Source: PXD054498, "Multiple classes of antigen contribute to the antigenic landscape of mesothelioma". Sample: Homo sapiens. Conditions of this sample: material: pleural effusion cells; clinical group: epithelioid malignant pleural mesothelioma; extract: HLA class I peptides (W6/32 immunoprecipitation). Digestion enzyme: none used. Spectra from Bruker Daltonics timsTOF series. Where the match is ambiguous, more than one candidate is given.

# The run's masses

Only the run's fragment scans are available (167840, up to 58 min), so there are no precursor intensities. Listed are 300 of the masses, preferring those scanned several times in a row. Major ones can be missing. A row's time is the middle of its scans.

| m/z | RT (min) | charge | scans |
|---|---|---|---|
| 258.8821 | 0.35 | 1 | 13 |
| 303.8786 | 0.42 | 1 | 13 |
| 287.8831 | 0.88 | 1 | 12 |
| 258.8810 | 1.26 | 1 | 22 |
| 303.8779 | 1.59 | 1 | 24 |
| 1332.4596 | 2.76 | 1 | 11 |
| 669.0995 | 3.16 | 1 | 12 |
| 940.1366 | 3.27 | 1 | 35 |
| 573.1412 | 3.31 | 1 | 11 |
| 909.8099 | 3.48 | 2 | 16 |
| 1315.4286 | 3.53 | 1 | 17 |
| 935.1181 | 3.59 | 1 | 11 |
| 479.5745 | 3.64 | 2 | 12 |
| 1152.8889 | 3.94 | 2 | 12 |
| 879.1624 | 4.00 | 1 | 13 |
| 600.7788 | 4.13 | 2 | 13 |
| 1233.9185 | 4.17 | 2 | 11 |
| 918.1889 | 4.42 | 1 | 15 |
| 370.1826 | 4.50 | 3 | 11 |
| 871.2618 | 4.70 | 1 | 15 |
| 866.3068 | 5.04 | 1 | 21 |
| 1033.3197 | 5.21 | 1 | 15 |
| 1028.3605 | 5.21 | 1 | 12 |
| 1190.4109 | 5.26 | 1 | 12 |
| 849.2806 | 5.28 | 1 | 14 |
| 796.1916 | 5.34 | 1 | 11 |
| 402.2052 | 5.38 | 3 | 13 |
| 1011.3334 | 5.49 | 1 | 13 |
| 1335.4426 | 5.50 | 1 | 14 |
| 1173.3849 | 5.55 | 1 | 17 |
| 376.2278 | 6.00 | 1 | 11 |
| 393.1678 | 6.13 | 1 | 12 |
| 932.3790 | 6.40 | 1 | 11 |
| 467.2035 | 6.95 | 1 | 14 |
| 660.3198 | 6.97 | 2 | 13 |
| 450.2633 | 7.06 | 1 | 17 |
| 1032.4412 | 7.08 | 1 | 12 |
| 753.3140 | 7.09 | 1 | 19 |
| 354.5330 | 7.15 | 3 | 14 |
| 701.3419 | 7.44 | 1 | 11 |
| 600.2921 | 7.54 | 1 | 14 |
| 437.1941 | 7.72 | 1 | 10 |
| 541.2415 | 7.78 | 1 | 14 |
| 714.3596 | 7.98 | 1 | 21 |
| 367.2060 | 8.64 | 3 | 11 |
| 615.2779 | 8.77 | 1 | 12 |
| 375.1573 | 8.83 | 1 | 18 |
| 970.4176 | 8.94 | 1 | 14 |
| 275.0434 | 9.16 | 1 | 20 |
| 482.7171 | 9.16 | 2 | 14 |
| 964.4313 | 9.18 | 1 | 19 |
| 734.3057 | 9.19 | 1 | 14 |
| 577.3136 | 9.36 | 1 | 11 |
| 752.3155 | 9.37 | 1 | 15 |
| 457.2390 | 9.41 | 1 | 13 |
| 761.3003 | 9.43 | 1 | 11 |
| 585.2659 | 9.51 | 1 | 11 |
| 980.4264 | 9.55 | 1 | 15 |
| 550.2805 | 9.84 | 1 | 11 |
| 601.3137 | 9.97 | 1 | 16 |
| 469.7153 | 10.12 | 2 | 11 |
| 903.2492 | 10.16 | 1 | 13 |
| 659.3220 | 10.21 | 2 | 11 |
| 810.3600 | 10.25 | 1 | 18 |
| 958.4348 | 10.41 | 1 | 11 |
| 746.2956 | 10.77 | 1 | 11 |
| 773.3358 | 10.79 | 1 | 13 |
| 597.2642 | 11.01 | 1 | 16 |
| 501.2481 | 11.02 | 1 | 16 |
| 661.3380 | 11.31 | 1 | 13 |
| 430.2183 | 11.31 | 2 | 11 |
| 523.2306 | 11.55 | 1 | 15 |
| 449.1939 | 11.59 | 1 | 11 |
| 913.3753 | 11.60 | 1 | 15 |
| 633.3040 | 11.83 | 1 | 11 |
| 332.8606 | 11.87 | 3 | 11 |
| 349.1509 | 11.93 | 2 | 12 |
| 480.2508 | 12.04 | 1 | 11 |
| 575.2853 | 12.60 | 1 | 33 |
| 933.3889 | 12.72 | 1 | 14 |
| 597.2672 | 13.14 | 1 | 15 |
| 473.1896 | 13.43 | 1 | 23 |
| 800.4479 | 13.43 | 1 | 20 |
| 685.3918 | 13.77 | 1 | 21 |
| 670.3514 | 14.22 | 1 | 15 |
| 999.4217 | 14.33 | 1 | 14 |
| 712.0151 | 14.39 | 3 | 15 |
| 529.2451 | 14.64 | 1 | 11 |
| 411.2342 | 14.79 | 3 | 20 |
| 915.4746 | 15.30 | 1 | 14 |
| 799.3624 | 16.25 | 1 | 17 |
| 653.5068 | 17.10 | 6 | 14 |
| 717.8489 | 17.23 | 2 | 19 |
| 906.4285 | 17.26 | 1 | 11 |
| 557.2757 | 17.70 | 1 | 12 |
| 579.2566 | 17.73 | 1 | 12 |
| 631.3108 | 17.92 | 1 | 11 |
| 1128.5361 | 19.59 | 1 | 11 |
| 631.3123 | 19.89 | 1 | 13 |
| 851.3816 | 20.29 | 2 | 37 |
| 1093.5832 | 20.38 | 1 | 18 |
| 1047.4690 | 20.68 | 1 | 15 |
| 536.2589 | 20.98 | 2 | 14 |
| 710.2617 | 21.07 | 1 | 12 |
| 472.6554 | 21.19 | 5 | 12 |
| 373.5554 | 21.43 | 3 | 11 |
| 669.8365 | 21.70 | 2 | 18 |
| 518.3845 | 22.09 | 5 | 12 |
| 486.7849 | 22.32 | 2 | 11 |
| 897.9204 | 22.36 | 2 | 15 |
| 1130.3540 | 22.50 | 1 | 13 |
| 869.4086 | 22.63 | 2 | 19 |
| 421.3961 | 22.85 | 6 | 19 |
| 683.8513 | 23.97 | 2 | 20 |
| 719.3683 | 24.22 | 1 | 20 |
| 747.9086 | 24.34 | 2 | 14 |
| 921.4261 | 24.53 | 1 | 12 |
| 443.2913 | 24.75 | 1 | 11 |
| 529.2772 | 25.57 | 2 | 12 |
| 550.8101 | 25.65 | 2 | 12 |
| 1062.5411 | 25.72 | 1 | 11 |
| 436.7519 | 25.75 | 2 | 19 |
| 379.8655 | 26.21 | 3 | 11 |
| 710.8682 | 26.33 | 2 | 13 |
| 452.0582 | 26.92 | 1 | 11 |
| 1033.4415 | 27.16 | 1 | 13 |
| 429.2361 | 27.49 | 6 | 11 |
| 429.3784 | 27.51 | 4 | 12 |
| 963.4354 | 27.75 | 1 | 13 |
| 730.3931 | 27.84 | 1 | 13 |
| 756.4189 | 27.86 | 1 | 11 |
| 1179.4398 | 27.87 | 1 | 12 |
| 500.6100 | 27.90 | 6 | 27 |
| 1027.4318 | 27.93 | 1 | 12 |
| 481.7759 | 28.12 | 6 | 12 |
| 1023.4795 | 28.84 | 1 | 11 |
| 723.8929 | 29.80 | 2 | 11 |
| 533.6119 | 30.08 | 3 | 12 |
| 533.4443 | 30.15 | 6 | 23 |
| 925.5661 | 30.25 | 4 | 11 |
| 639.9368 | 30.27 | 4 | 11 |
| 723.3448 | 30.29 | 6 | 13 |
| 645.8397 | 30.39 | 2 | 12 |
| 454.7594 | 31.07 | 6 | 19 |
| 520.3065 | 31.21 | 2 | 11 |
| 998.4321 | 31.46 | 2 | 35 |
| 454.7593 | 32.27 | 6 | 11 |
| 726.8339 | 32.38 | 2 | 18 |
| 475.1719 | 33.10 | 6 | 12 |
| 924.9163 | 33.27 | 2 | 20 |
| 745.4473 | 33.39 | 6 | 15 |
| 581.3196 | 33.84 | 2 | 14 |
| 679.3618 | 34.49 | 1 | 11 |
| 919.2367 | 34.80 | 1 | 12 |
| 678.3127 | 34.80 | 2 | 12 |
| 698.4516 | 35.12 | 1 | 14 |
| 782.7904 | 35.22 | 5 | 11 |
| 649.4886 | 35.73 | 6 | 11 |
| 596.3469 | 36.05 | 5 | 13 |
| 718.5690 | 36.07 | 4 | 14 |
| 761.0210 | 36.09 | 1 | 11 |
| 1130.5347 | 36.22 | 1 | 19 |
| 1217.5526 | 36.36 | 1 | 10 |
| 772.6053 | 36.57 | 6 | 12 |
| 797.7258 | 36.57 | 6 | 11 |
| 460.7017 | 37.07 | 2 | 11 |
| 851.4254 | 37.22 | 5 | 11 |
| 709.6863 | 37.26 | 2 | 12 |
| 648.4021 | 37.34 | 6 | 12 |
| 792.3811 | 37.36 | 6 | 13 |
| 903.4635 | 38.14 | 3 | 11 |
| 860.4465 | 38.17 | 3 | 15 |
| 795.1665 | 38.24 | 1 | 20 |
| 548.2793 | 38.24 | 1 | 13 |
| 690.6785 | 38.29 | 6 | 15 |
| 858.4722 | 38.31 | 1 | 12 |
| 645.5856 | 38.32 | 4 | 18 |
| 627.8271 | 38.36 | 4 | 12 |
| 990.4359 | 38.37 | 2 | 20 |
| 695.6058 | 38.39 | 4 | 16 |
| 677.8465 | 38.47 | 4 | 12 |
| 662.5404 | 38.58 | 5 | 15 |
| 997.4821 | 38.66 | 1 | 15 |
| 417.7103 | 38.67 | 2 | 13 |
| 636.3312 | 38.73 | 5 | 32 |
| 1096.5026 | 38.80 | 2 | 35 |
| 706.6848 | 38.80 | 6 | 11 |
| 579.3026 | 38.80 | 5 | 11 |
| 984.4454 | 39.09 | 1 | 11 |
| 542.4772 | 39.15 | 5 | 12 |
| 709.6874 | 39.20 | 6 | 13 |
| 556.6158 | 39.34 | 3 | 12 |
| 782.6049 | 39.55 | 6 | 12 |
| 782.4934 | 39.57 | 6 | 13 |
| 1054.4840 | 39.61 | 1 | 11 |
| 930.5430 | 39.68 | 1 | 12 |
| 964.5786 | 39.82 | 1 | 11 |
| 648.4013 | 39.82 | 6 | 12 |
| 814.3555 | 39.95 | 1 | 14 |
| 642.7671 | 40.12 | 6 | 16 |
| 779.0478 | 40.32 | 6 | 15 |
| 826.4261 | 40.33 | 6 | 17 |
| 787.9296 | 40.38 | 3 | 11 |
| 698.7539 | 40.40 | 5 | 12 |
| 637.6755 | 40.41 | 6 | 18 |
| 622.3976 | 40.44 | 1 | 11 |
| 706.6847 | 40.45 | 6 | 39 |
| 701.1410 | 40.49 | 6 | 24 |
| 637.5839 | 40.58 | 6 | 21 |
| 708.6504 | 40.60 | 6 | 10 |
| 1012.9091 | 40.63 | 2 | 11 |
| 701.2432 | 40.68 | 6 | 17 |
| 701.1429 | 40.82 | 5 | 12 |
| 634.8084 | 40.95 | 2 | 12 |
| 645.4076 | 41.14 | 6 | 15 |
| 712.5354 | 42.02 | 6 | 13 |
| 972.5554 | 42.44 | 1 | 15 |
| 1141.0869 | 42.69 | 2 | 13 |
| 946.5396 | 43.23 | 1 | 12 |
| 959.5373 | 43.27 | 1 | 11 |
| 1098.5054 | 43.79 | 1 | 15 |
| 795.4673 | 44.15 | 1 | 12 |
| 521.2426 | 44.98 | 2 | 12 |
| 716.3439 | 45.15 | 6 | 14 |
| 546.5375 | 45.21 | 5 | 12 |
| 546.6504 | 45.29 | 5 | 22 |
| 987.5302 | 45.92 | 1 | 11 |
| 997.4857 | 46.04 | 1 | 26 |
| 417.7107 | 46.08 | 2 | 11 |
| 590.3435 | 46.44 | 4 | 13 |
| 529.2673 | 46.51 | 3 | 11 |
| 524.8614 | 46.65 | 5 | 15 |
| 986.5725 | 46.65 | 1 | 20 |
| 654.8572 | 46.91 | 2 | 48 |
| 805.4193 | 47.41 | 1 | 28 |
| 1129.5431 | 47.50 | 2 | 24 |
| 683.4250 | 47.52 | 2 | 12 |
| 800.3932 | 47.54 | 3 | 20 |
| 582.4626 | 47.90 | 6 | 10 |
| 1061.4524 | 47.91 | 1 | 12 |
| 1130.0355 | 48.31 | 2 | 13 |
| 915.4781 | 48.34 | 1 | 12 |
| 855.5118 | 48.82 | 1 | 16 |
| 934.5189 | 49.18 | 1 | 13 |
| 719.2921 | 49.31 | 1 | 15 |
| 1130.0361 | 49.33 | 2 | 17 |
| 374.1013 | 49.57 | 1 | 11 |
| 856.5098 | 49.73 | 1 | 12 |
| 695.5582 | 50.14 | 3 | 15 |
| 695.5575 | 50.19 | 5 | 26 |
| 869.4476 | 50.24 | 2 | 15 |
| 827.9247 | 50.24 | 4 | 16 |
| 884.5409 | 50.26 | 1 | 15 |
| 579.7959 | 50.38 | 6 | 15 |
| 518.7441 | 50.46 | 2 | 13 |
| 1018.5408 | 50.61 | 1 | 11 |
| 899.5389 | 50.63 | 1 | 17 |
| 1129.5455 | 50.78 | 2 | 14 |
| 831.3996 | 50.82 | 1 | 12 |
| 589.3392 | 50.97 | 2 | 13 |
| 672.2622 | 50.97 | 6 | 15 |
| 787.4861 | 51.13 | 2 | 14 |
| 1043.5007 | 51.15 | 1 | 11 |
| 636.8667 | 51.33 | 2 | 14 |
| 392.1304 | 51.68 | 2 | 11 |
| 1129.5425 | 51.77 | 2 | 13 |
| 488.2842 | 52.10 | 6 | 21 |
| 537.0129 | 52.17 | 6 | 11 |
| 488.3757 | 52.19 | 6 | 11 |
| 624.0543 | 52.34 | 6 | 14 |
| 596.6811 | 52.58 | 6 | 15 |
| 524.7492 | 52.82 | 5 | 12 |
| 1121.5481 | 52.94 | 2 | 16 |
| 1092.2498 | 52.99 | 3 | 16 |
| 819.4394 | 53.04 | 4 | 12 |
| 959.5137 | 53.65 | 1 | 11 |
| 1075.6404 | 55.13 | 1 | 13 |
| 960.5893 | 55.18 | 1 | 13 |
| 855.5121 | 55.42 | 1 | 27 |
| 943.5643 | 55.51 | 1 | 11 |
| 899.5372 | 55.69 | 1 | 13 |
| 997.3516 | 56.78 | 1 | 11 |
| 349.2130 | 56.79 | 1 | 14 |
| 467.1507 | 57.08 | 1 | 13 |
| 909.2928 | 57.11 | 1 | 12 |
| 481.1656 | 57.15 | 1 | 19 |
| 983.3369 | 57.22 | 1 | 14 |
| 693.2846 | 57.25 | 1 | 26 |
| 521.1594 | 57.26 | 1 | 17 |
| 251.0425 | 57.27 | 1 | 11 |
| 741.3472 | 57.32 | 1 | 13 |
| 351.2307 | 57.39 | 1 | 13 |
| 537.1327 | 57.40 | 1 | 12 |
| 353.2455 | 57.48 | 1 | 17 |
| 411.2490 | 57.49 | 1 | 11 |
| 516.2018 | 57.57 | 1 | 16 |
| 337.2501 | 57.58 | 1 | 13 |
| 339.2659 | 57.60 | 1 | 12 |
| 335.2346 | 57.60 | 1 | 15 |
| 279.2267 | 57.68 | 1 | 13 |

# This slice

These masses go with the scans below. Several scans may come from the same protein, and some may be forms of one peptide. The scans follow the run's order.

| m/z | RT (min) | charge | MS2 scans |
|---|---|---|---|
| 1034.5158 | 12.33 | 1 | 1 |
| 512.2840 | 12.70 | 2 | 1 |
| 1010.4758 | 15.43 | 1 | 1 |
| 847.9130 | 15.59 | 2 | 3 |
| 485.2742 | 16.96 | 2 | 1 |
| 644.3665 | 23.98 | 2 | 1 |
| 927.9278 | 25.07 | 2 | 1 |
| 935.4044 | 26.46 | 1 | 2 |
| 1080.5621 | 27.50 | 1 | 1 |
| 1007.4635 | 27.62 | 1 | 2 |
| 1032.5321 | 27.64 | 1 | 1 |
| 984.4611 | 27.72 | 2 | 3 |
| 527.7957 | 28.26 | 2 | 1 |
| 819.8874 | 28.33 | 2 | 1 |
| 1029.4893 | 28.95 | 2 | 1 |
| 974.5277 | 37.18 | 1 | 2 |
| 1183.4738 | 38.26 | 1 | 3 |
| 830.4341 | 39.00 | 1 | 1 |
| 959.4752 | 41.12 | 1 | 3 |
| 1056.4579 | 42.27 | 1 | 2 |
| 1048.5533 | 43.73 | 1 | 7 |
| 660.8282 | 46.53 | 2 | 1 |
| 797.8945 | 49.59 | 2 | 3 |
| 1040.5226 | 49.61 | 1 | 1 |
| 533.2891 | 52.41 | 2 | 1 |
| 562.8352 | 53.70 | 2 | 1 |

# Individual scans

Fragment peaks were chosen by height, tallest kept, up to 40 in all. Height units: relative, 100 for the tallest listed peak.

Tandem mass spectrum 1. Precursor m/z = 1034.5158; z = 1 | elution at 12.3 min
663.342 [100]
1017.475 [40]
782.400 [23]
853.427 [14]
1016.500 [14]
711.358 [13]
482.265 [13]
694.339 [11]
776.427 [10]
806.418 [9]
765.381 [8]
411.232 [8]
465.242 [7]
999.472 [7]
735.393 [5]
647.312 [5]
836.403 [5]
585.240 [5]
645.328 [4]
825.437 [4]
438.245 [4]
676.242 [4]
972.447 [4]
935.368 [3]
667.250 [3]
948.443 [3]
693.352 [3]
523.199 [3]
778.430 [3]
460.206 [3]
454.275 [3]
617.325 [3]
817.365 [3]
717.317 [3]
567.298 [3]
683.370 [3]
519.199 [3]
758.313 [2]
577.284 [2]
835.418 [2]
Candidate sequences: {"EEIPKNAAY": 0.99}
Protein: NADH dehydrogenase [ubiquinone] 1 alpha subcomplex subunit 5 (NDUFA5, Q16718)
Annotation: int(PKNA) at 411.232; int(PKNAA) at 482.265; y6 at 663.342; a6 at 683.370; b6-H2O at 693.352; b6-NH3 at 694.339; b6 at 711.358; b7-NH3 at 765.381; y7 at 776.427; b7 at 782.400; a8 at 825.437; b8-H2O at 835.418; b8-NH3 at 836.403; b8 at 853.427; precursor-H2O at 1016.500; precursor-NH3 at 1017.475

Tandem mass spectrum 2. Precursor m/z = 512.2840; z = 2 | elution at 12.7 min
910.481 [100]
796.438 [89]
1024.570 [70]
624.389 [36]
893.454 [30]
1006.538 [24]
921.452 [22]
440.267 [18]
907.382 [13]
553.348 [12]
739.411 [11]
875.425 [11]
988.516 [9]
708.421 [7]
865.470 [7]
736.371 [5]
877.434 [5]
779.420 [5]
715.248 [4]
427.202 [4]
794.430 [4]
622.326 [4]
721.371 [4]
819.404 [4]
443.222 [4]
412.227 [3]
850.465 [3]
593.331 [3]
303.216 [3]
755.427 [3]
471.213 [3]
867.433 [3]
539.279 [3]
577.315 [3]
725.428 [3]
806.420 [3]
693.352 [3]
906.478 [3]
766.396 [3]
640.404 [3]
Candidate sequences: {"INGDAIHKR": 0.99}
Protein: Protein SCAI (SCAI, Q8N9R8)
Annotation: y2 at 303.216; y3 at 440.267; a5 at 443.222; b5 at 471.213; y4 at 553.348; y5 at 624.389; a7 at 693.352; b7 at 721.371; y6 at 739.411; y7-NH3 at 779.420; y7 at 796.438; y8-NH3 at 893.454; y8 at 910.481

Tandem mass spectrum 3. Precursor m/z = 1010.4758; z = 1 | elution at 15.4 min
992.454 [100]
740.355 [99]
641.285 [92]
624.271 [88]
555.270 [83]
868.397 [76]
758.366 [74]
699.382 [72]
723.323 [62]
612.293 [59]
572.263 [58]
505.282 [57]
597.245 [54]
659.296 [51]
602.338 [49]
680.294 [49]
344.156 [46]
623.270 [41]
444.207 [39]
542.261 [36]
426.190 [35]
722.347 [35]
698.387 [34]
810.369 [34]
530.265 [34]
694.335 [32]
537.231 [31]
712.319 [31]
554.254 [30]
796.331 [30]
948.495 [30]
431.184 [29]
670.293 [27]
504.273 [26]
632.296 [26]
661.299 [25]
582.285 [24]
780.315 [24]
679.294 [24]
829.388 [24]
Candidate sequences: {"EVNTQSVAY": 0.95}
Protein: Neurofibromin (NF1, P21359)
Annotation: int(NTQ) at 344.156; b4-H2O at 426.190; int(NTQS) at 431.184; b4 at 444.207; b5-H2O at 554.254; b5 at 572.263; b6-H2O at 641.285; b6 at 659.296; b7-H2O at 740.355; b7 at 758.366; b8 at 829.388; precursor-H2O at 992.454

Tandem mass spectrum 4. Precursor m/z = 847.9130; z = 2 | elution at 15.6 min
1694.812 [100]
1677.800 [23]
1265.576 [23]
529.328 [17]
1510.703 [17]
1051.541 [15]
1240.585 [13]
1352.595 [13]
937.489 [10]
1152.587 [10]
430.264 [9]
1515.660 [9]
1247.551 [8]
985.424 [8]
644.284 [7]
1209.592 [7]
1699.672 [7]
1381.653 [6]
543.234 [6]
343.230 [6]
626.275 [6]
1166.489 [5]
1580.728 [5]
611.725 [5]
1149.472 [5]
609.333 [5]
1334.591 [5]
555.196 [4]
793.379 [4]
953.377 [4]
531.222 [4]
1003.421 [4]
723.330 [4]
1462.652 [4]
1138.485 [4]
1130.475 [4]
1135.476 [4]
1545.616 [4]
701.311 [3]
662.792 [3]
Candidate sequences: {"LAEDGGTGGGSTYVSKPV": 0.99}
Protein: Eukaryotic translation initiation factor 4B (EIF4B, P23588)
Annotation: y3 at 343.230; y4 at 430.264; y5 at 529.328; b6 at 543.234; b7-H2O at 626.275; b7 at 644.284; b8 at 701.311; y9 at 937.489; b12-H2O at 985.424; b12 at 1003.421; y11 at 1051.541; a13 at 1138.485; y12 at 1152.587; b13 at 1166.489; y13 at 1209.592; b14-H2O at 1247.551; b14 at 1265.576; b15-H2O at 1334.591; b15 at 1352.595; y15 at 1381.653; b16-H2O at 1462.652; y16 at 1510.703; precursor at 1694.812

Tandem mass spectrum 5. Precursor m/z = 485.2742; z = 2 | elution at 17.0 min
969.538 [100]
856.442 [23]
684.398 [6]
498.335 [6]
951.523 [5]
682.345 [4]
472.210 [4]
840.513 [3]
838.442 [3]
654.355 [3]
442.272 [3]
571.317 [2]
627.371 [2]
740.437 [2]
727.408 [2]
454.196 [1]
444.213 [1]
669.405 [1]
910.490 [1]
Candidate sequences: {"ERGEPIRL": 0.99}
Protein: Pre-mRNA-splicing factor 18 (PRPF18, Q99633)
Annotation: a4 at 444.213; b4-H2O at 454.196; b4 at 472.210; y4 at 498.335; y5 at 627.371; a6 at 654.355; b6 at 682.345; y6 at 684.398; b7 at 838.442; precursor at 969.538

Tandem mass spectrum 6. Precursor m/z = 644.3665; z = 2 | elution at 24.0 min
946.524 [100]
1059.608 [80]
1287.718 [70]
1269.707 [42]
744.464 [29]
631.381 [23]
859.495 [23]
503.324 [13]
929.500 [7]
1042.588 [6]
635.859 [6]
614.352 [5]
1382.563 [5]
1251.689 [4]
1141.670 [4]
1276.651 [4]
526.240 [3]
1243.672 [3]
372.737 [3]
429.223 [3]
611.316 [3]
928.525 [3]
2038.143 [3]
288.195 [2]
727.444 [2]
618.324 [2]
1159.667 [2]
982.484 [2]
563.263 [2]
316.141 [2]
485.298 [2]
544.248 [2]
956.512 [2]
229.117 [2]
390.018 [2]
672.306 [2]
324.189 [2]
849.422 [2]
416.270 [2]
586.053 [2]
Candidate sequences: {"EVISDLQSKLR": 0.99}
Protein: DNA repair protein RAD50 (RAD50, Q92878)
Annotation: b2 at 229.117; y2 at 288.195; int(ISD) at 316.141; b3-H2O at 324.189; y6++ at 372.737; b4 at 429.223; y4 at 503.324; b5-H2O at 526.240; b5 at 544.248; y5-NH3 at 614.352; y5 at 631.381; precursor-NH3++ at 635.859; y6-NH3 at 727.444; y6 at 744.464; y7 at 859.495; y8-H2O at 928.525; y8-NH3 at 929.500; y8 at 946.524; b9-H2O at 982.484; y9-NH3 at 1042.588; y9 at 1059.608; y10-NH3 at 1141.670; precursor at 1287.718

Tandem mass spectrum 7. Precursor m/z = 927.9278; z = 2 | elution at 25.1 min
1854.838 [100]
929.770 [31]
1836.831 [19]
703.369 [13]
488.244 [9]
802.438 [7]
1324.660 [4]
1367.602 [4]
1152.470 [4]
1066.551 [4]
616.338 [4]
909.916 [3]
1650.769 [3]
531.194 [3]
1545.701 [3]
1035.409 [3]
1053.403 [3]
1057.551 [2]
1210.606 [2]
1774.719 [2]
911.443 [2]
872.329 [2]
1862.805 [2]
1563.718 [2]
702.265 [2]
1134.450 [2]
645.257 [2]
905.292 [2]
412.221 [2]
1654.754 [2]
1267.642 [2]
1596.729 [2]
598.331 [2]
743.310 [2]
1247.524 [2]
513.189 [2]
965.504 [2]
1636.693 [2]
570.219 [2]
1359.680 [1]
Candidate sequences: {"AEDGGTGGGSTYVSKPVSW": 0.99}
Protein: Eukaryotic translation initiation factor 4B (EIF4B, P23588)
Annotation: y4 at 488.244; b6-H2O at 513.189; b6 at 531.194; b7-H2O at 570.219; y5-H2O at 598.331; y5 at 616.338; b8 at 645.257; b9 at 702.265; y6 at 703.369; y7 at 802.438; b11-H2O at 872.329; y8 at 965.504; b12-H2O at 1035.409; b12 at 1053.403; y9 at 1066.551; b13-H2O at 1134.450; b13 at 1152.470; y11 at 1210.606; y12 at 1267.642; y13 at 1324.660; b15 at 1367.602; b17-H2O at 1545.701; b17 at 1563.718; b18 at 1650.769; y17 at 1654.754; precursor at 1854.838

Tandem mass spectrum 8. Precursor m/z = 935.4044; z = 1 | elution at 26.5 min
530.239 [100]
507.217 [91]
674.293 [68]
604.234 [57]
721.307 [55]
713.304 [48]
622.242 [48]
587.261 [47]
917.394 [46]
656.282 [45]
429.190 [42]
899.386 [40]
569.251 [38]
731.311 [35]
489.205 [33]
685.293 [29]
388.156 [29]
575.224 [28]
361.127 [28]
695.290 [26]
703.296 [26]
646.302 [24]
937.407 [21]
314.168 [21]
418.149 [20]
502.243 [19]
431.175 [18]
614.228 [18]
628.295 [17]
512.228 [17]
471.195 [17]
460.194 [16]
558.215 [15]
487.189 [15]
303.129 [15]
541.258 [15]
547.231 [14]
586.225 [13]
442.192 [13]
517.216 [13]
Candidate sequences: {"DVVDTGSGW": 0.99}
Protein: Fibronectin type 3 and ankyrin repeat domains protein 1 (FANK1, Q8TC84)
Annotation: int(TGSG) at 303.129; b3 at 314.168; int(DTGS) at 361.127; y4-H2O at 388.156; b4 at 429.190; y5-H2O at 489.205; a5 at 502.243; y5 at 507.217; b5-H2O at 512.228; b5 at 530.239; b6-H2O at 569.251; b6 at 587.261; y6-H2O at 604.234; y6 at 622.242; a7 at 646.302; b7-H2O at 656.282; b7 at 674.293; y7-H2O at 703.296; b8-H2O at 713.304; y7 at 721.307; b8 at 731.311; precursor-H2O at 917.394

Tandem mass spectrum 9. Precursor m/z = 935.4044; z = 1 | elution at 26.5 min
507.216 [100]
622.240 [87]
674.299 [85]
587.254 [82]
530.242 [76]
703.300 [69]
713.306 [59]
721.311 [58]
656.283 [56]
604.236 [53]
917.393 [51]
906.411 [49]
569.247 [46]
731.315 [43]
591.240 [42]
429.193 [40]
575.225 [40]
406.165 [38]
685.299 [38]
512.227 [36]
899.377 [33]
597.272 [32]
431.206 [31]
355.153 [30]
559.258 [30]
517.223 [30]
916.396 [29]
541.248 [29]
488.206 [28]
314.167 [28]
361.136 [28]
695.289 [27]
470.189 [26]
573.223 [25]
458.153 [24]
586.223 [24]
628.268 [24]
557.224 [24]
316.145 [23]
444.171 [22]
The same precursor as scan 8 and at about the same time. The peaks in common include scan 8's b4, b5, b6, b7, b8, y5, y6 and y7.
Candidate sequences: {"DVVDTGSGW": 0.99}
Protein: Fibronectin type 3 and ankyrin repeat domains protein 1 (FANK1, Q8TC84)
Annotation: b3 at 314.167; int(VDT) at 316.145; int(DTGS) at 361.136; y4 at 406.165; b4 at 429.193; y5 at 507.216; b5-H2O at 512.227; b5 at 530.242; b6-H2O at 569.247; b6 at 587.254; y6-H2O at 604.236; y6 at 622.240; b7-H2O at 656.283; b7 at 674.299; y7-H2O at 703.300; b8-H2O at 713.306; y7 at 721.311; b8 at 731.315; precursor-H2O at 917.393

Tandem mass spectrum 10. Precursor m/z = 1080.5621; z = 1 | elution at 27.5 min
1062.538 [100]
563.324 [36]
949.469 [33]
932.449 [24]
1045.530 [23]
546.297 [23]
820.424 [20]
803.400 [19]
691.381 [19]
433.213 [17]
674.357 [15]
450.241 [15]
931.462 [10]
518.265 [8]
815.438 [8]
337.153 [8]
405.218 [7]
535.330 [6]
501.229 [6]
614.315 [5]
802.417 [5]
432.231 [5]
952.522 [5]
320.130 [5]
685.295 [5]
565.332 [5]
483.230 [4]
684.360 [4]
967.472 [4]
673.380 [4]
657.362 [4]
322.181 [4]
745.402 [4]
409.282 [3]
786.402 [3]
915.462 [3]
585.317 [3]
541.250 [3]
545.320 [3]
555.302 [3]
Candidate sequences: {"QHALLQEEL": 0.99}
Protein: Rho guanine nucleotide exchange factor 2 (ARHGEF2, Q92974)
Annotation: int(HAL) at 322.181; b3 at 337.153; b4-H2O at 432.231; b4-NH3 at 433.213; b4 at 450.241; y4-NH3 at 501.229; a5 at 535.330; b5-H2O at 545.320; b5-NH3 at 546.297; b5 at 563.324; y5-NH3 at 614.315; b6-H2O at 673.380; b6-NH3 at 674.357; b6 at 691.381; b7-H2O at 802.417; b7-NH3 at 803.400; y7 at 815.438; b7 at 820.424; b8-H2O at 931.462; b8-NH3 at 932.449; b8 at 949.469; y8 at 952.522; precursor-H2O at 1062.538

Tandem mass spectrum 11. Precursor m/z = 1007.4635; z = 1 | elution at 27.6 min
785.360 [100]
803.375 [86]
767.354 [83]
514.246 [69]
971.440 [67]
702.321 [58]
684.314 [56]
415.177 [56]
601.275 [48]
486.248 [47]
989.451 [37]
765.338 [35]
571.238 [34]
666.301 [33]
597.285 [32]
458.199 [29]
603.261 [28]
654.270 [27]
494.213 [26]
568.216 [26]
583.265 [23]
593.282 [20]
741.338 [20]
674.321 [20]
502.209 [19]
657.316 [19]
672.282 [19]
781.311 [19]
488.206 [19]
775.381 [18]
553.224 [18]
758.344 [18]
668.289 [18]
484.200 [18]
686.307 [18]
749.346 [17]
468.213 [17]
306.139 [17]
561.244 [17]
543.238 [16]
Candidate sequences: {"LEGDVSTTW": 0.99}
Protein: Eukaryotic translation initiation factor 4B (EIF4B, P23588)
Annotation: y2 at 306.139; b4 at 415.177; a5 at 486.248; y4 at 494.213; b5 at 514.246; b6-H2O at 583.265; y5 at 593.282; b6 at 601.275; a7 at 674.321; b7-H2O at 684.314; b7 at 702.321; y7 at 765.338; a8 at 775.381; b8-H2O at 785.360; b8 at 803.375; precursor-H2O at 989.451

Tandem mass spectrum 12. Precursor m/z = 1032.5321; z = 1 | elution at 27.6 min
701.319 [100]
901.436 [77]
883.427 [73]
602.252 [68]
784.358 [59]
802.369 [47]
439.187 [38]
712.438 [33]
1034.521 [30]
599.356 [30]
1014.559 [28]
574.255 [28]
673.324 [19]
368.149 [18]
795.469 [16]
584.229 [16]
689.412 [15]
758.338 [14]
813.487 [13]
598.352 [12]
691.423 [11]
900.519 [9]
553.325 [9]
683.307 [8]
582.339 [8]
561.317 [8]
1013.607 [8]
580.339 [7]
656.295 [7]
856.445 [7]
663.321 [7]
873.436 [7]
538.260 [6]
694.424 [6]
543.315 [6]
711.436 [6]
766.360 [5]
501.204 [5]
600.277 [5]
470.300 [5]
Candidate sequences: {"THEAYVTVL": 0.99}
Protein: Interferon alpha/beta receptor 2 (IFNAR2, P48551)
Annotation: b3 at 368.149; b4 at 439.187; int(HEAY) at 501.204; a5 at 574.255; b5-H2O at 584.229; b5 at 602.252; a6 at 673.324; b6-H2O at 683.307; b6 at 701.319; b7-H2O at 784.358; b7 at 802.369; a8 at 873.436; b8-H2O at 883.427; b8 at 901.436

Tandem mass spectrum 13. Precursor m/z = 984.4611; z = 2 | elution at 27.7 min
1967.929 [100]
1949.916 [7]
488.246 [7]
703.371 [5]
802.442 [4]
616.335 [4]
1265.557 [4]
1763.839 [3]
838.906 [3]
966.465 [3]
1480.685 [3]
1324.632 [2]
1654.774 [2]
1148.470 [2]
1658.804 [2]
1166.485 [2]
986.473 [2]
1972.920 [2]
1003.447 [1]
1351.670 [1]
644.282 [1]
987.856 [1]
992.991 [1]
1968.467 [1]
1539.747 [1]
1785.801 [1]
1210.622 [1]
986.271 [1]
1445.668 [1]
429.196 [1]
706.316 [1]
Compared with scan 7, this peptide measures about 113.07 Da heavier. Shared peaks include scan 7's y4, y5, y6, y7, y11, y13 and y17. Moved by the same mass: that scan's b12 to 1166.485 (b13 here), b13 to 1265.557 (b14 here), b15 to 1480.685 (b16 here), b18 to 1763.839 (b19 here).
Candidate sequences: {"LAEDGGTGGGSTYVSKPVSW": 0.99}
Protein: Eukaryotic translation initiation factor 4B (EIF4B, P23588)
Annotation: b4 at 429.196; y4 at 488.246; y5 at 616.335; b7 at 644.282; y6 at 703.371; y7 at 802.442; b18++ at 838.906; b12 at 1003.447; b13-H2O at 1148.470; b13 at 1166.485; y11 at 1210.622; b14 at 1265.557; y13 at 1324.632; b16 at 1480.685; y16 at 1539.747; y17 at 1654.774; b18-H2O at 1658.804; b19 at 1763.839; precursor at 1967.929

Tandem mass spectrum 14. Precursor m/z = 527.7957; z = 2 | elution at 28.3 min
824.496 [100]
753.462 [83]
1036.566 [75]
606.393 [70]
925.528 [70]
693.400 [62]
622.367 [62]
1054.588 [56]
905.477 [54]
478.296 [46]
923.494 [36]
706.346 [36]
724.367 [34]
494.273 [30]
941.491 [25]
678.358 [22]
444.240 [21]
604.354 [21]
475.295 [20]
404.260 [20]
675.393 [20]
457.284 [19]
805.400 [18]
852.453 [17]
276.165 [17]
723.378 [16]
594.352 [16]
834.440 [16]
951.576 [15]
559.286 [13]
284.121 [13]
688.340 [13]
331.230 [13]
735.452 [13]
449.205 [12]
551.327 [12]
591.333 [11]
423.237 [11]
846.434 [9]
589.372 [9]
Candidate sequences: {"ETAFKFKAL": 0.99}
Protein: Neurofibromin (NF1, P21359)
Annotation: int(FK) at 276.165; b3-H2O at 284.121; y3 at 331.230; int(KFK) at 404.260; int(FKF) at 423.237; b4 at 449.205; int(KFKA) at 475.295; y4 at 478.296; int(AFKF) at 494.273; int(FKFK) at 551.327; b5-H2O at 559.286; y5-NH3 at 589.372; y5 at 606.393; b6-H2O at 706.346; b6 at 724.367; y6 at 753.462; y7 at 824.496; b7-H2O at 834.440; b7 at 852.453; b8-H2O at 905.477; b8 at 923.494; y8 at 925.528; precursor at 1054.588

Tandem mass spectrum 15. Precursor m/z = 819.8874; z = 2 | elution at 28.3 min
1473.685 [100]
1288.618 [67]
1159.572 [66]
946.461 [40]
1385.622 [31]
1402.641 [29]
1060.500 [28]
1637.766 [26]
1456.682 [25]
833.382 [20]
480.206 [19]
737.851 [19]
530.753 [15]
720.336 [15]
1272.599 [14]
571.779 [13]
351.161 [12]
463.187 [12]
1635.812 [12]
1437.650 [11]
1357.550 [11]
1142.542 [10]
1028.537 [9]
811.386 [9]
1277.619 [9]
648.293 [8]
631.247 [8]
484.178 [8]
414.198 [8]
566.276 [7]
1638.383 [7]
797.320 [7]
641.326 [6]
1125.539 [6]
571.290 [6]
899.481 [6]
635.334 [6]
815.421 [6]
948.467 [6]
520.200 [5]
Candidate sequences: {"METSAKANINVENAF": 0.99}
Protein: Ras-related protein Rab-8A (RAB8A, P61006)
Annotation: y3 at 351.161; int(VENA) at 414.198; y4-NH3 at 463.187; y4 at 480.206; b5 at 520.200; b10++ at 530.753; b11-H2O++ at 571.290; b11-NH3++ at 571.779; b6 at 648.293; precursor-NH3++ at 811.386; b8 at 833.382; b9 at 946.461; b10 at 1060.500; b11-NH3 at 1142.542; b11 at 1159.572; y12 at 1277.619; b12 at 1288.618; b13-NH3 at 1385.622; b13 at 1402.641; b14-NH3 at 1456.682; b14 at 1473.685

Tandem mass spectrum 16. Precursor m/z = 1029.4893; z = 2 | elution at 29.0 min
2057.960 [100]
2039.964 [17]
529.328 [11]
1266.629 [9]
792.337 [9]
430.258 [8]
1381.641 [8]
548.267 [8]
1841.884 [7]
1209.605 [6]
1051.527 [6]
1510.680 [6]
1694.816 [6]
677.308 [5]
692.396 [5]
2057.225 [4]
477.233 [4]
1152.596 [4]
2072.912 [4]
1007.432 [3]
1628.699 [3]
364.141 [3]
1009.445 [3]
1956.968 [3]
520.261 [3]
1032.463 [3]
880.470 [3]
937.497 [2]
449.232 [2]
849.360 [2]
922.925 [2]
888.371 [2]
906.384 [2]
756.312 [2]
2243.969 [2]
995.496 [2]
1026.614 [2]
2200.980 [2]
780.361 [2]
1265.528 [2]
Relative to scan 4, this peptide measures about 363.15 Da heavier. Shared peaks include that scan's y4, y5, y9, y11, y12, y13, y15 and y16. Moved by the same mass: that scan's b6 to 906.384 (b9 here), b7 to 1007.432 (b10 here), b14 to 1628.699 (b17 here).
Candidate sequences: {"TDFLAEDGGTGGGSTYVSKPV": 0.99}
Protein: Eukaryotic translation initiation factor 4B (EIF4B, P23588)
Annotation: b3 at 364.141; y4 at 430.258; a4 at 449.232; b4 at 477.233; y5 at 529.328; b5 at 548.267; b6 at 677.308; y6 at 692.396; b7 at 792.337; b8 at 849.360; y8 at 880.470; b9-H2O at 888.371; b9 at 906.384; y9 at 937.497; b10 at 1007.432; y11 at 1051.527; y12 at 1152.596; y13 at 1209.605; b14 at 1265.528; y14 at 1266.629; y15 at 1381.641; y16 at 1510.680; b17 at 1628.699; y18 at 1694.816; y19 at 1841.884; precursor at 2057.960

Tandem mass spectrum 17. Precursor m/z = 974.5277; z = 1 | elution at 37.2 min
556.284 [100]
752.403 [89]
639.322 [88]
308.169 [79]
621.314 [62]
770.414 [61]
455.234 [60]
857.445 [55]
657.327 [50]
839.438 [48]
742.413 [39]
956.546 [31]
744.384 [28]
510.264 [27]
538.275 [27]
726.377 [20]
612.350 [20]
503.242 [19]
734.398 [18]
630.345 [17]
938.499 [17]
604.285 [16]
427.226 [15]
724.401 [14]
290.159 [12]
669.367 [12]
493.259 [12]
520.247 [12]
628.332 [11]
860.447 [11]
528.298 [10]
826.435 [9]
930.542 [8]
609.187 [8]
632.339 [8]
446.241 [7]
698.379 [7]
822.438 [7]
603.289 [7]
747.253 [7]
Candidate sequences: {"GHLFTTISV": 0.99}
Protein: Rho guanine nucleotide exchange factor 2 (ARHGEF2, Q92974)
Annotation: b3 at 308.169; b4 at 455.234; b5-H2O at 538.275; b5 at 556.284; b6-H2O at 639.322; b6 at 657.327; a7 at 742.413; b7-H2O at 752.403; b7 at 770.414; b8-H2O at 839.438; b8 at 857.445

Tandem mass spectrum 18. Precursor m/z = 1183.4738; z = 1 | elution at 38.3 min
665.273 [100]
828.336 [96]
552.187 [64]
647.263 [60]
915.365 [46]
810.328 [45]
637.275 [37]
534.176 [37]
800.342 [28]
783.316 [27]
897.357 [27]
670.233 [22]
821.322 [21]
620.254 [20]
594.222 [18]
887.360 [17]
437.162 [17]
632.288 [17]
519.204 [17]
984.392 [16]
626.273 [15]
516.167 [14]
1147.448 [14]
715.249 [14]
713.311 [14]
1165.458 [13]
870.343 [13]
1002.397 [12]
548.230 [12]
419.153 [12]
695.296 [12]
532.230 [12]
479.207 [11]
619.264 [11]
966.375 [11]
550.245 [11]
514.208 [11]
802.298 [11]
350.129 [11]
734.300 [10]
Candidate sequences: {"DSFSDLYSSY": 0.99}
Protein: Nucleoporin NDC1 (NDC1, Q9BTX1)
Annotation: b3 at 350.129; b4 at 437.162; int(SDLY) at 479.207; y4 at 519.204; b5-H2O at 534.176; b5 at 552.187; y5 at 632.288; a6 at 637.275; b6-H2O at 647.263; b6 at 665.273; a7 at 800.342; b7-H2O at 810.328; b7 at 828.336; a8 at 887.360; b8-H2O at 897.357; b8 at 915.365; b9-H2O at 984.392; b9 at 1002.397; precursor-H2O at 1165.458

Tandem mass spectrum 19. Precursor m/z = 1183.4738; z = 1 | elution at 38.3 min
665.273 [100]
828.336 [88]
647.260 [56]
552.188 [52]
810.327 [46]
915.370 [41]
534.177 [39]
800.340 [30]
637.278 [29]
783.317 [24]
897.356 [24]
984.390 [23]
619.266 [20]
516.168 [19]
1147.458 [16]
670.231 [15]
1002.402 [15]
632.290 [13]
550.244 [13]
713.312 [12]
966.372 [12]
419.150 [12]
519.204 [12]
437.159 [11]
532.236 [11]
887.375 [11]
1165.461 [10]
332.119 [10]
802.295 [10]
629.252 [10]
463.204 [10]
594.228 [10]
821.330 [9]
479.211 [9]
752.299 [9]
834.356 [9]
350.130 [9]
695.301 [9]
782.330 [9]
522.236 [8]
Same precursor as scan 18 and at about the same time. The peaks in common include scan 18's b4, b5, b6, b7, b8, b9, y4 and y5.
Candidate sequences: {"DSFSDLYSSY": 0.99}
Protein: Nucleoporin NDC1 (NDC1, Q9BTX1)
Annotation: b3 at 350.130; b4 at 437.159; int(SDLY) at 479.211; y4 at 519.204; b5-H2O at 534.177; b5 at 552.188; y5 at 632.290; a6 at 637.278; b6-H2O at 647.260; b6 at 665.273; a7 at 800.340; b7-H2O at 810.327; b7 at 828.336; y7 at 834.356; a8 at 887.375; b8-H2O at 897.356; b8 at 915.370; b9-H2O at 984.390; b9 at 1002.402; precursor-H2O at 1165.461

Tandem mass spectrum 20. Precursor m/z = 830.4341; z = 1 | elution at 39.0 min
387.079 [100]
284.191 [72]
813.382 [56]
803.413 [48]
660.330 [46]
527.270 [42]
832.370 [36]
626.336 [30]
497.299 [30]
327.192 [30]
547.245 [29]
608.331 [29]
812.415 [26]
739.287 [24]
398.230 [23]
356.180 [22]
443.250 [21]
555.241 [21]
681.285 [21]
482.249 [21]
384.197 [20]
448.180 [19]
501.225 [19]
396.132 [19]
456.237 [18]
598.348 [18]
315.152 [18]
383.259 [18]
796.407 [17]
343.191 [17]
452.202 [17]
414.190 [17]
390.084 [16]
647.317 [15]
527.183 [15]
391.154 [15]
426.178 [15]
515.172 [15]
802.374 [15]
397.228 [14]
Candidate sequences: {"AVLVGGEW": 0.99}
Protein: Cell cycle and apoptosis regulator protein 2 (CCAR2, Q8N163)
Annotation: b3 at 284.191; int(LVGG) at 327.192; b4 at 383.259; y3 at 391.154; y4 at 448.180; b6 at 497.299; y5 at 547.245; a7 at 598.348; b7-H2O at 608.331; b7 at 626.336; y6 at 660.330; precursor-H2O at 812.415; precursor-NH3 at 813.382

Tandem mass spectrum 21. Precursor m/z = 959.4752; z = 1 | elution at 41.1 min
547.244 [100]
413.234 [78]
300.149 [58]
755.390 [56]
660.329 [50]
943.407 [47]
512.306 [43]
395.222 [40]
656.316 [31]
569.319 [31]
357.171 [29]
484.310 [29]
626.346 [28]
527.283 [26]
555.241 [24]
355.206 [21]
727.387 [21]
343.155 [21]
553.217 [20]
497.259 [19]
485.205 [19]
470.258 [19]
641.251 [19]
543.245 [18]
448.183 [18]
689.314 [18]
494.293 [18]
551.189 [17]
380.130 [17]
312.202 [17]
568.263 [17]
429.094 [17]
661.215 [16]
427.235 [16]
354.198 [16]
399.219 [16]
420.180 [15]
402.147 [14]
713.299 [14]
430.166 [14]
Relative to scan 20, this peptide measures about 129.04 Da heavier. The peaks in common include scan 20's y4, y5 and y6. Shifted by that mass: scan 20's b3 to 413.234 (b4 here), b4 to 512.306 (b5 here), b6 to 626.346 (b7 here), b7 to 755.390 (b8 here).
Candidate sequences: {"EAVLVGGEW": 0.99}
Protein: Cell cycle and apoptosis regulator protein 2 (CCAR2, Q8N163)
Annotation: b3 at 300.149; int(VGGE) at 343.155; b4-H2O at 395.222; b4 at 413.234; y4-H2O at 430.166; y4 at 448.183; a5 at 484.310; b5-H2O at 494.293; b5 at 512.306; y5 at 547.244; b6 at 569.319; b7 at 626.346; y6 at 660.329; a8 at 727.387; b8 at 755.390

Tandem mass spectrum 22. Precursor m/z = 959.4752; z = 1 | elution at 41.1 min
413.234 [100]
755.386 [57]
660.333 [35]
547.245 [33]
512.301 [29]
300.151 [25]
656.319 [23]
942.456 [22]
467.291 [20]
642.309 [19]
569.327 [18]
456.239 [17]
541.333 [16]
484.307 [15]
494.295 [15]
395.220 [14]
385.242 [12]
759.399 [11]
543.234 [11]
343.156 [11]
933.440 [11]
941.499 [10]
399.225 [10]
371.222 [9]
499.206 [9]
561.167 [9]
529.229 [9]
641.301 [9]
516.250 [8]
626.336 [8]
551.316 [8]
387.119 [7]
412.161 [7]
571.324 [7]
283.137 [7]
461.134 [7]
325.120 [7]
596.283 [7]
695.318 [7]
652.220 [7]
The same precursor as scan 21 and at about the same time. The peaks in common include that scan's b3, b4, b5, b6, b7, b8, y5 and y6.
Candidate sequences: {"EAVLVGGEW": 0.99}
Protein: Cell cycle and apoptosis regulator protein 2 (CCAR2, Q8N163)
Annotation: b3 at 300.151; int(VGGE) at 343.156; a4 at 385.242; b4-H2O at 395.220; b4 at 413.234; a5 at 484.307; b5-H2O at 494.295; b5 at 512.301; y5-H2O at 529.229; a6 at 541.333; y5 at 547.245; b6-H2O at 551.316; b6 at 569.327; b7 at 626.336; y6-H2O at 642.309; y6 at 660.333; b8 at 755.386; y7 at 759.399; precursor-NH3 at 942.456

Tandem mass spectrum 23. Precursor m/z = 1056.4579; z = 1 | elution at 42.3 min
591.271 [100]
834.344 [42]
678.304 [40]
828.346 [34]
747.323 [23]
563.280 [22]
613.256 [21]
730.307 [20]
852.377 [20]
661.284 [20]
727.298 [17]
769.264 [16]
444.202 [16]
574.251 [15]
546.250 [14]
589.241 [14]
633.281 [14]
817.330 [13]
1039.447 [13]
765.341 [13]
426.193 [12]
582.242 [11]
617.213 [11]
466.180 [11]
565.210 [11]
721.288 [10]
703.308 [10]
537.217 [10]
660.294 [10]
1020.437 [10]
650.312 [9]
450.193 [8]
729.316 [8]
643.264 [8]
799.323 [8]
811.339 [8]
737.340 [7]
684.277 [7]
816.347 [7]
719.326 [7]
Candidate sequences: {"DITNFSSSW": 0.99}
Protein: Cytospin-A (SPECC1L, Q69YQ0) (or a close relative)
Annotation: b4-H2O at 426.193; b4 at 444.202; int(TNFS) at 450.193; a5 at 563.280; b5-NH3 at 574.251; b5 at 591.271; y5 at 613.256; a6 at 650.312; b6-H2O at 660.294; b6-NH3 at 661.284; b6 at 678.304; y6 at 727.298; a7 at 737.340; b7-H2O at 747.323; b7 at 765.341; y7 at 828.346

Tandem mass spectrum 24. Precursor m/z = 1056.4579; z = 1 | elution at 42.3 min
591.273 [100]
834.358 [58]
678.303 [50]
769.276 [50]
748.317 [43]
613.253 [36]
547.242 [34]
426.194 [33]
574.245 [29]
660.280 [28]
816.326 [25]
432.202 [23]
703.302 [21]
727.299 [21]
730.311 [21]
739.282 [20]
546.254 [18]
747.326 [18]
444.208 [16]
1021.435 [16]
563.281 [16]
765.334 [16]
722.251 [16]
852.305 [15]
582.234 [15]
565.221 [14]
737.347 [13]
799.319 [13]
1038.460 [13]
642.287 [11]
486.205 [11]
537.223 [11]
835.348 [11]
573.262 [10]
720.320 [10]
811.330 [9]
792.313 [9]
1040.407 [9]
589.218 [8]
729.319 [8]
The same precursor as scan 23 and at about the same time. The peaks in common include that scan's b4, b5, b6, b7, y5 and y6.
Candidate sequences: {"DITNFSSSW": 0.99}
Protein: Cytospin-A (SPECC1L, Q69YQ0) (or a close relative)
Annotation: b4-H2O at 426.194; b4 at 444.208; a5 at 563.281; b5-H2O at 573.262; b5-NH3 at 574.245; b5 at 591.273; y5 at 613.253; b6 at 678.303; y6 at 727.299; a7 at 737.347; b7-H2O at 747.326; b7 at 765.334; b8-H2O at 834.358; b8-H2O isotope at 835.348

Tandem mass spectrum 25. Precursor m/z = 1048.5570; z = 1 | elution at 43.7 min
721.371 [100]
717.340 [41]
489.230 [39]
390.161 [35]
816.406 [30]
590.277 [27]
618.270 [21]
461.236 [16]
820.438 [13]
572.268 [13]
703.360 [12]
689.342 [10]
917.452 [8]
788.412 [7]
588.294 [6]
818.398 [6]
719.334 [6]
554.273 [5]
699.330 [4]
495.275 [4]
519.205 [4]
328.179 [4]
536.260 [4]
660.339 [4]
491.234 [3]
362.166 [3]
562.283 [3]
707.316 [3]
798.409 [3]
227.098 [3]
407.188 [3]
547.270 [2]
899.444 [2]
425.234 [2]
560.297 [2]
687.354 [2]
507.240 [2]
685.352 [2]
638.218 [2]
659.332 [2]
Candidate sequences: {"EVVPEYVTL": 0.99}
Protein: Protein disulfide-isomerase TMX3 (TMX3, Q96JJ7)
Annotation: int(PE) at 227.098; b3 at 328.179; int(PEY) at 390.161; b4 at 425.234; int(VPEY) at 489.230; y4 at 495.275; b5-H2O at 536.260; b5 at 554.273; int(PEYVT) at 590.277; a6 at 689.342; b6-H2O at 699.330; y6-H2O at 703.360; b6 at 717.340; y6 at 721.371; a7 at 788.412; b7 at 816.406; y7 at 820.438; b8-H2O at 899.444; b8 at 917.452

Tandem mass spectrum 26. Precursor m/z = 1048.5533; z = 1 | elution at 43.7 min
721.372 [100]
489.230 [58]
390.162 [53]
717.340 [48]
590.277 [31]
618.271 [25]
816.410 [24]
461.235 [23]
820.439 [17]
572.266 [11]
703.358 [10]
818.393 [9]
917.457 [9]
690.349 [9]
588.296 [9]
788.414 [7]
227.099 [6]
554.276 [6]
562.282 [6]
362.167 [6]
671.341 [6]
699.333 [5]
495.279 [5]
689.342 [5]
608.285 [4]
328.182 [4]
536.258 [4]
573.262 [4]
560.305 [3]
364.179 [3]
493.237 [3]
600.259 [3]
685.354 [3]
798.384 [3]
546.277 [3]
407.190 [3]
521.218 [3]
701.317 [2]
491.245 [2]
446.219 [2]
Same precursor as scan 25 and at about the same time. Shared peaks include scan 25's b3, b5, b6, b7, b8, y4, y6 and y7.
Candidate sequences: {"EVVPEYVTL": 0.99}
Protein: Protein disulfide-isomerase TMX3 (TMX3, Q96JJ7)
Annotation: int(PE) at 227.099; b3 at 328.182; int(YVT) at 364.179; int(PEY) at 390.162; int(VPEY) at 489.230; y4 at 495.279; b5 at 554.276; int(PEYVT) at 590.277; a6 at 689.342; b6-H2O at 699.333; y6-H2O at 703.358; b6 at 717.340; y6 at 721.372; a7 at 788.414; b7 at 816.410; y7 at 820.439; b8 at 917.457

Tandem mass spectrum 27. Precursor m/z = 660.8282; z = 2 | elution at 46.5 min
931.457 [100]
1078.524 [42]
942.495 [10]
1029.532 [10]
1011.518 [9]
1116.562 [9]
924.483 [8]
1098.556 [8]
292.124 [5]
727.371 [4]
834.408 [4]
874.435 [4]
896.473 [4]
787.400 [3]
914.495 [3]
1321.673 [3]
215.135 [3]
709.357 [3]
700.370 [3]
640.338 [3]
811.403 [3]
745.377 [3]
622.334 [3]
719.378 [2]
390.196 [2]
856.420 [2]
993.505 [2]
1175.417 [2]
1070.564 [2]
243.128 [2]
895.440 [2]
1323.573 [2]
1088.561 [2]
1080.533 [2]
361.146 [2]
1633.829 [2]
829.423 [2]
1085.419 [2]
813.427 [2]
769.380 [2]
Candidate sequences: {"ELFPDRALSSW": 0.99}
Protein: Regulator of telomere elongation helicase 1 (RTEL1, Q9NZ71)
Annotation: a2 at 215.135; b2 at 243.128; y2 at 292.124; y3-H2O at 361.146; b3 at 390.196; int(PDRALS) at 640.338; y6 at 719.378; b7-H2O at 811.403; b7 at 829.423; y7 at 834.408; a8 at 914.495; b8-H2O at 924.483; y8 at 931.457; b8 at 942.495; b9-H2O at 1011.518; b9 at 1029.532; y9 at 1078.524; a10 at 1088.561; b10-H2O at 1098.556; b10 at 1116.562

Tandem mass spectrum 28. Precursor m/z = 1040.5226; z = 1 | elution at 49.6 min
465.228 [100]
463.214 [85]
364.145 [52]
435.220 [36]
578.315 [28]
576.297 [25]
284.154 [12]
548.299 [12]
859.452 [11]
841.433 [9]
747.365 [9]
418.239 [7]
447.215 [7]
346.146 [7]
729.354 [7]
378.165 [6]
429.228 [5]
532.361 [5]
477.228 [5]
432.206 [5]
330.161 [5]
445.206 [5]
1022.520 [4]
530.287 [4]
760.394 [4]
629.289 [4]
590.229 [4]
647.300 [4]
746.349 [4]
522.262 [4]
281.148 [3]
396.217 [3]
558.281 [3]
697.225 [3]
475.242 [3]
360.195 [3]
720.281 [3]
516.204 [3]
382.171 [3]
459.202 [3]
Candidate sequences: {"SEFVIPSVY": 0.99}
Protein: E3 ubiquitin-protein ligase makorin-2 (MKRN2, Q9H000)
Annotation: y2 at 281.148; int(PSV) at 284.154; b3 at 364.145; a4 at 435.220; b4-H2O at 445.206; y4-H2O at 447.215; b4 at 463.214; y4 at 465.228; a5 at 548.299; b5-H2O at 558.281; b5 at 576.297; y5 at 578.315; b7 at 760.394; b8-H2O at 841.433; b8 at 859.452; precursor-H2O at 1022.520

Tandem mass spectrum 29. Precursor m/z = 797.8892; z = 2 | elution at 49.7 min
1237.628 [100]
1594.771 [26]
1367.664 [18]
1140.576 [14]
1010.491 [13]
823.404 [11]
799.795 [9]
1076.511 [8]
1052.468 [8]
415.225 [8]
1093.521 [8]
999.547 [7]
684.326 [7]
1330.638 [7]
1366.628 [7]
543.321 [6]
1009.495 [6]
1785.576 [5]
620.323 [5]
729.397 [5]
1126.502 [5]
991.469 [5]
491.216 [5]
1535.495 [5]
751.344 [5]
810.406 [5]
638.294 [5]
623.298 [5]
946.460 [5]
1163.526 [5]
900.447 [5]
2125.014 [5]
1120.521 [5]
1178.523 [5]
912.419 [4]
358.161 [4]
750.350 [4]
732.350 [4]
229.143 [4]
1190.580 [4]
Candidate sequences: {"VEEPPADQWKWPI": 0.99}
Protein: NADH dehydrogenase [ubiquinone] 1 alpha subcomplex subunit 5 (NDUFA5, Q16718)
Annotation: b3 at 358.161; y3 at 415.225; y4 at 543.321; b6 at 623.298; y5 at 729.397; b12++ at 732.350; b9 at 1052.468; y9 at 1140.576; b10-NH3 at 1163.526; y10 at 1237.628; b11 at 1366.628; precursor at 1594.771

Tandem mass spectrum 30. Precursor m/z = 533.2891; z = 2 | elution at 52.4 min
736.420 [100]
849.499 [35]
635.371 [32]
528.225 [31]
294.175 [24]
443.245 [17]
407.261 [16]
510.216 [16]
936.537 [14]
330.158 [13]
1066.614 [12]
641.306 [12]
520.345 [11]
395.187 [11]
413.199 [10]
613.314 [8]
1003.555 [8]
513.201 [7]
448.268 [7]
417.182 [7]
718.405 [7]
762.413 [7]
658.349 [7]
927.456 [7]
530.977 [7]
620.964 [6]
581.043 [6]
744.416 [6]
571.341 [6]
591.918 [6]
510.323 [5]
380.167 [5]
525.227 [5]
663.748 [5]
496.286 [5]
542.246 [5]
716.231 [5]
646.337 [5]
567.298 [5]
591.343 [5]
Candidate sequences: {"ESITDIIKF": 0.99}
Protein: Pre-mRNA-splicing factor 18 (PRPF18, Q99633)
Annotation: y2 at 294.175; b3 at 330.158; y3 at 407.261; b4-H2O at 413.199; int(ITDI) at 443.245; y4 at 520.345; b5-H2O at 528.225; y5 at 635.371; b6-H2O at 641.306; y6-H2O at 718.405; y6 at 736.420; y7 at 849.499; y8 at 936.537

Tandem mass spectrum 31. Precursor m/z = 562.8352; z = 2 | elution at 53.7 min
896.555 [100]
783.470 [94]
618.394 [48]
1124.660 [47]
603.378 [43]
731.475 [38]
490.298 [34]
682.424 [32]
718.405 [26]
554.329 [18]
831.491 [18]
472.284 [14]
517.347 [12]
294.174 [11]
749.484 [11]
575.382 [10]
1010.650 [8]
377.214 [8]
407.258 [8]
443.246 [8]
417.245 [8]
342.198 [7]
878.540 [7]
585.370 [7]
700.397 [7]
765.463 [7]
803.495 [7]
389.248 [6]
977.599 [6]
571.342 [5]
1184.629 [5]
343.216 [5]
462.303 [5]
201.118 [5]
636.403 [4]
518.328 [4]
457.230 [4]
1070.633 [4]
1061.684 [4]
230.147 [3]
Candidate sequences: {"DIITKFLKF": 0.99}
Protein: Pre-mRNA-splicing factor 18 (PRPF18, Q99633)
Annotation: a2 at 201.118; int(TK) at 230.147; y2 at 294.174; b3 at 342.198; int(TKF) at 377.214; y3-H2O at 389.248; y3 at 407.258; b4 at 443.246; int(ITKF) at 490.298; int(KFLK) at 517.347; y4 at 554.329; b5 at 571.342; y5 at 682.424; b6-H2O at 700.397; b6 at 718.405; y6-H2O at 765.463; y6 at 783.470; a7 at 803.495; b7 at 831.491; y7-H2O at 878.540; y7 at 896.555; precursor at 1124.660

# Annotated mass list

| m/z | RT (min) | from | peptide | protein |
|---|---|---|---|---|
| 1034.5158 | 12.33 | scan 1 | EEIPKNAAY | NDUFA5 |
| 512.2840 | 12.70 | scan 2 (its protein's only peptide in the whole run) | INGDAIHKR | SCAI (rests on one peptide) |
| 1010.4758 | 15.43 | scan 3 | EVNTQSVAY | NF1 |
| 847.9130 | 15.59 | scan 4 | LAEDGGTGGGSTYVSKPV | EIF4B |
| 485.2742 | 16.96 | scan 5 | ERGEPIRL | PRPF18 |
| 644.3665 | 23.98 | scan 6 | EVISDLQSKLR | RAD50 |
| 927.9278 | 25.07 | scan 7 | AEDGGTGGGSTYVSKPVSW | EIF4B |
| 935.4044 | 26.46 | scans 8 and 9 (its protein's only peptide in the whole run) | DVVDTGSGW | FANK1 (rests on one peptide) |
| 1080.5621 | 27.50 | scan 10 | QHALLQEEL | ARHGEF2 |
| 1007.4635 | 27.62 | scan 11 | LEGDVSTTW | EIF4B |
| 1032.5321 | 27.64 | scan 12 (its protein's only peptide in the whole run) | THEAYVTVL | IFNAR2 (rests on one peptide) |
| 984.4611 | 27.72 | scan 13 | LAEDGGTGGGSTYVSKPVSW | EIF4B |
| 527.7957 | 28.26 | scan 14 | ETAFKFKAL | NF1 |
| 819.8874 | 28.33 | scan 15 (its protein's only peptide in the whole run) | METSAKANINVENAF | RAB8A (rests on one peptide) |
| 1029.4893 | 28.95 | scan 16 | TDFLAEDGGTGGGSTYVSKPV | EIF4B |
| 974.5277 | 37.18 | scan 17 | GHLFTTISV | ARHGEF2 |
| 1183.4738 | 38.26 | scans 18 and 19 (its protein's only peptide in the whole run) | DSFSDLYSSY | NDC1 (rests on one peptide) |
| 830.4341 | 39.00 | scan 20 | AVLVGGEW | CCAR2 |
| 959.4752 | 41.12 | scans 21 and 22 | EAVLVGGEW | CCAR2 |
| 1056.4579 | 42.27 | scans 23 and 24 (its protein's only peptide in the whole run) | DITNFSSSW | SPECC1L (or a close relative) (rests on one peptide) |
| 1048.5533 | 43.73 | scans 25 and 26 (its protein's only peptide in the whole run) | EVVPEYVTL | TMX3 (rests on one peptide) |
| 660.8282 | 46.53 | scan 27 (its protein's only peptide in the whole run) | ELFPDRALSSW | RTEL1 (rests on one peptide) |
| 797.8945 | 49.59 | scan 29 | VEEPPADQWKWPI | NDUFA5 |
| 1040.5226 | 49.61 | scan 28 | SEFVIPSVY | MKRN2 |
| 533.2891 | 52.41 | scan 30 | ESITDIIKF | PRPF18 |
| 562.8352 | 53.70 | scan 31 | DIITKFLKF | PRPF18 |

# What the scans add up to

- Scans 1 and 29: 2 peptides of NADH dehydrogenase [ubiquinone] 1 alpha subcomplex subunit 5 (NDUFA5, Q16718). These scans cover residues 36-44 and 104-116 of its 116 residues.
- Scans 3 and 14: 2 peptides of Neurofibromin (NF1, P21359). These scans cover residues 196-204 and 2430-2438 of its 2839 residues.
- Scans 4, 7, 11, 13 and 16: 5 peptides of Eukaryotic translation initiation factor 4B (EIF4B, P23588). These scans cover residues 18-40 and 47-55 of its 611 residues.
- Scans 5, 30 and 31: 3 peptides of Pre-mRNA-splicing factor 18 (PRPF18, Q99633). These scans cover residues 90-97, 186-194 and 248-256 of its 342 residues.
- Scans 10 and 17: 2 peptides of Rho guanine nucleotide exchange factor 2 (ARHGEF2, Q92974). These scans cover residues 39-47 and 810-818 of its 986 residues.
- Scans 20, 21 and 22: 2 peptides of Cell cycle and apoptosis regulator protein 2 (CCAR2, Q8N163). These scans cover residues 356-364 of its 923 residues.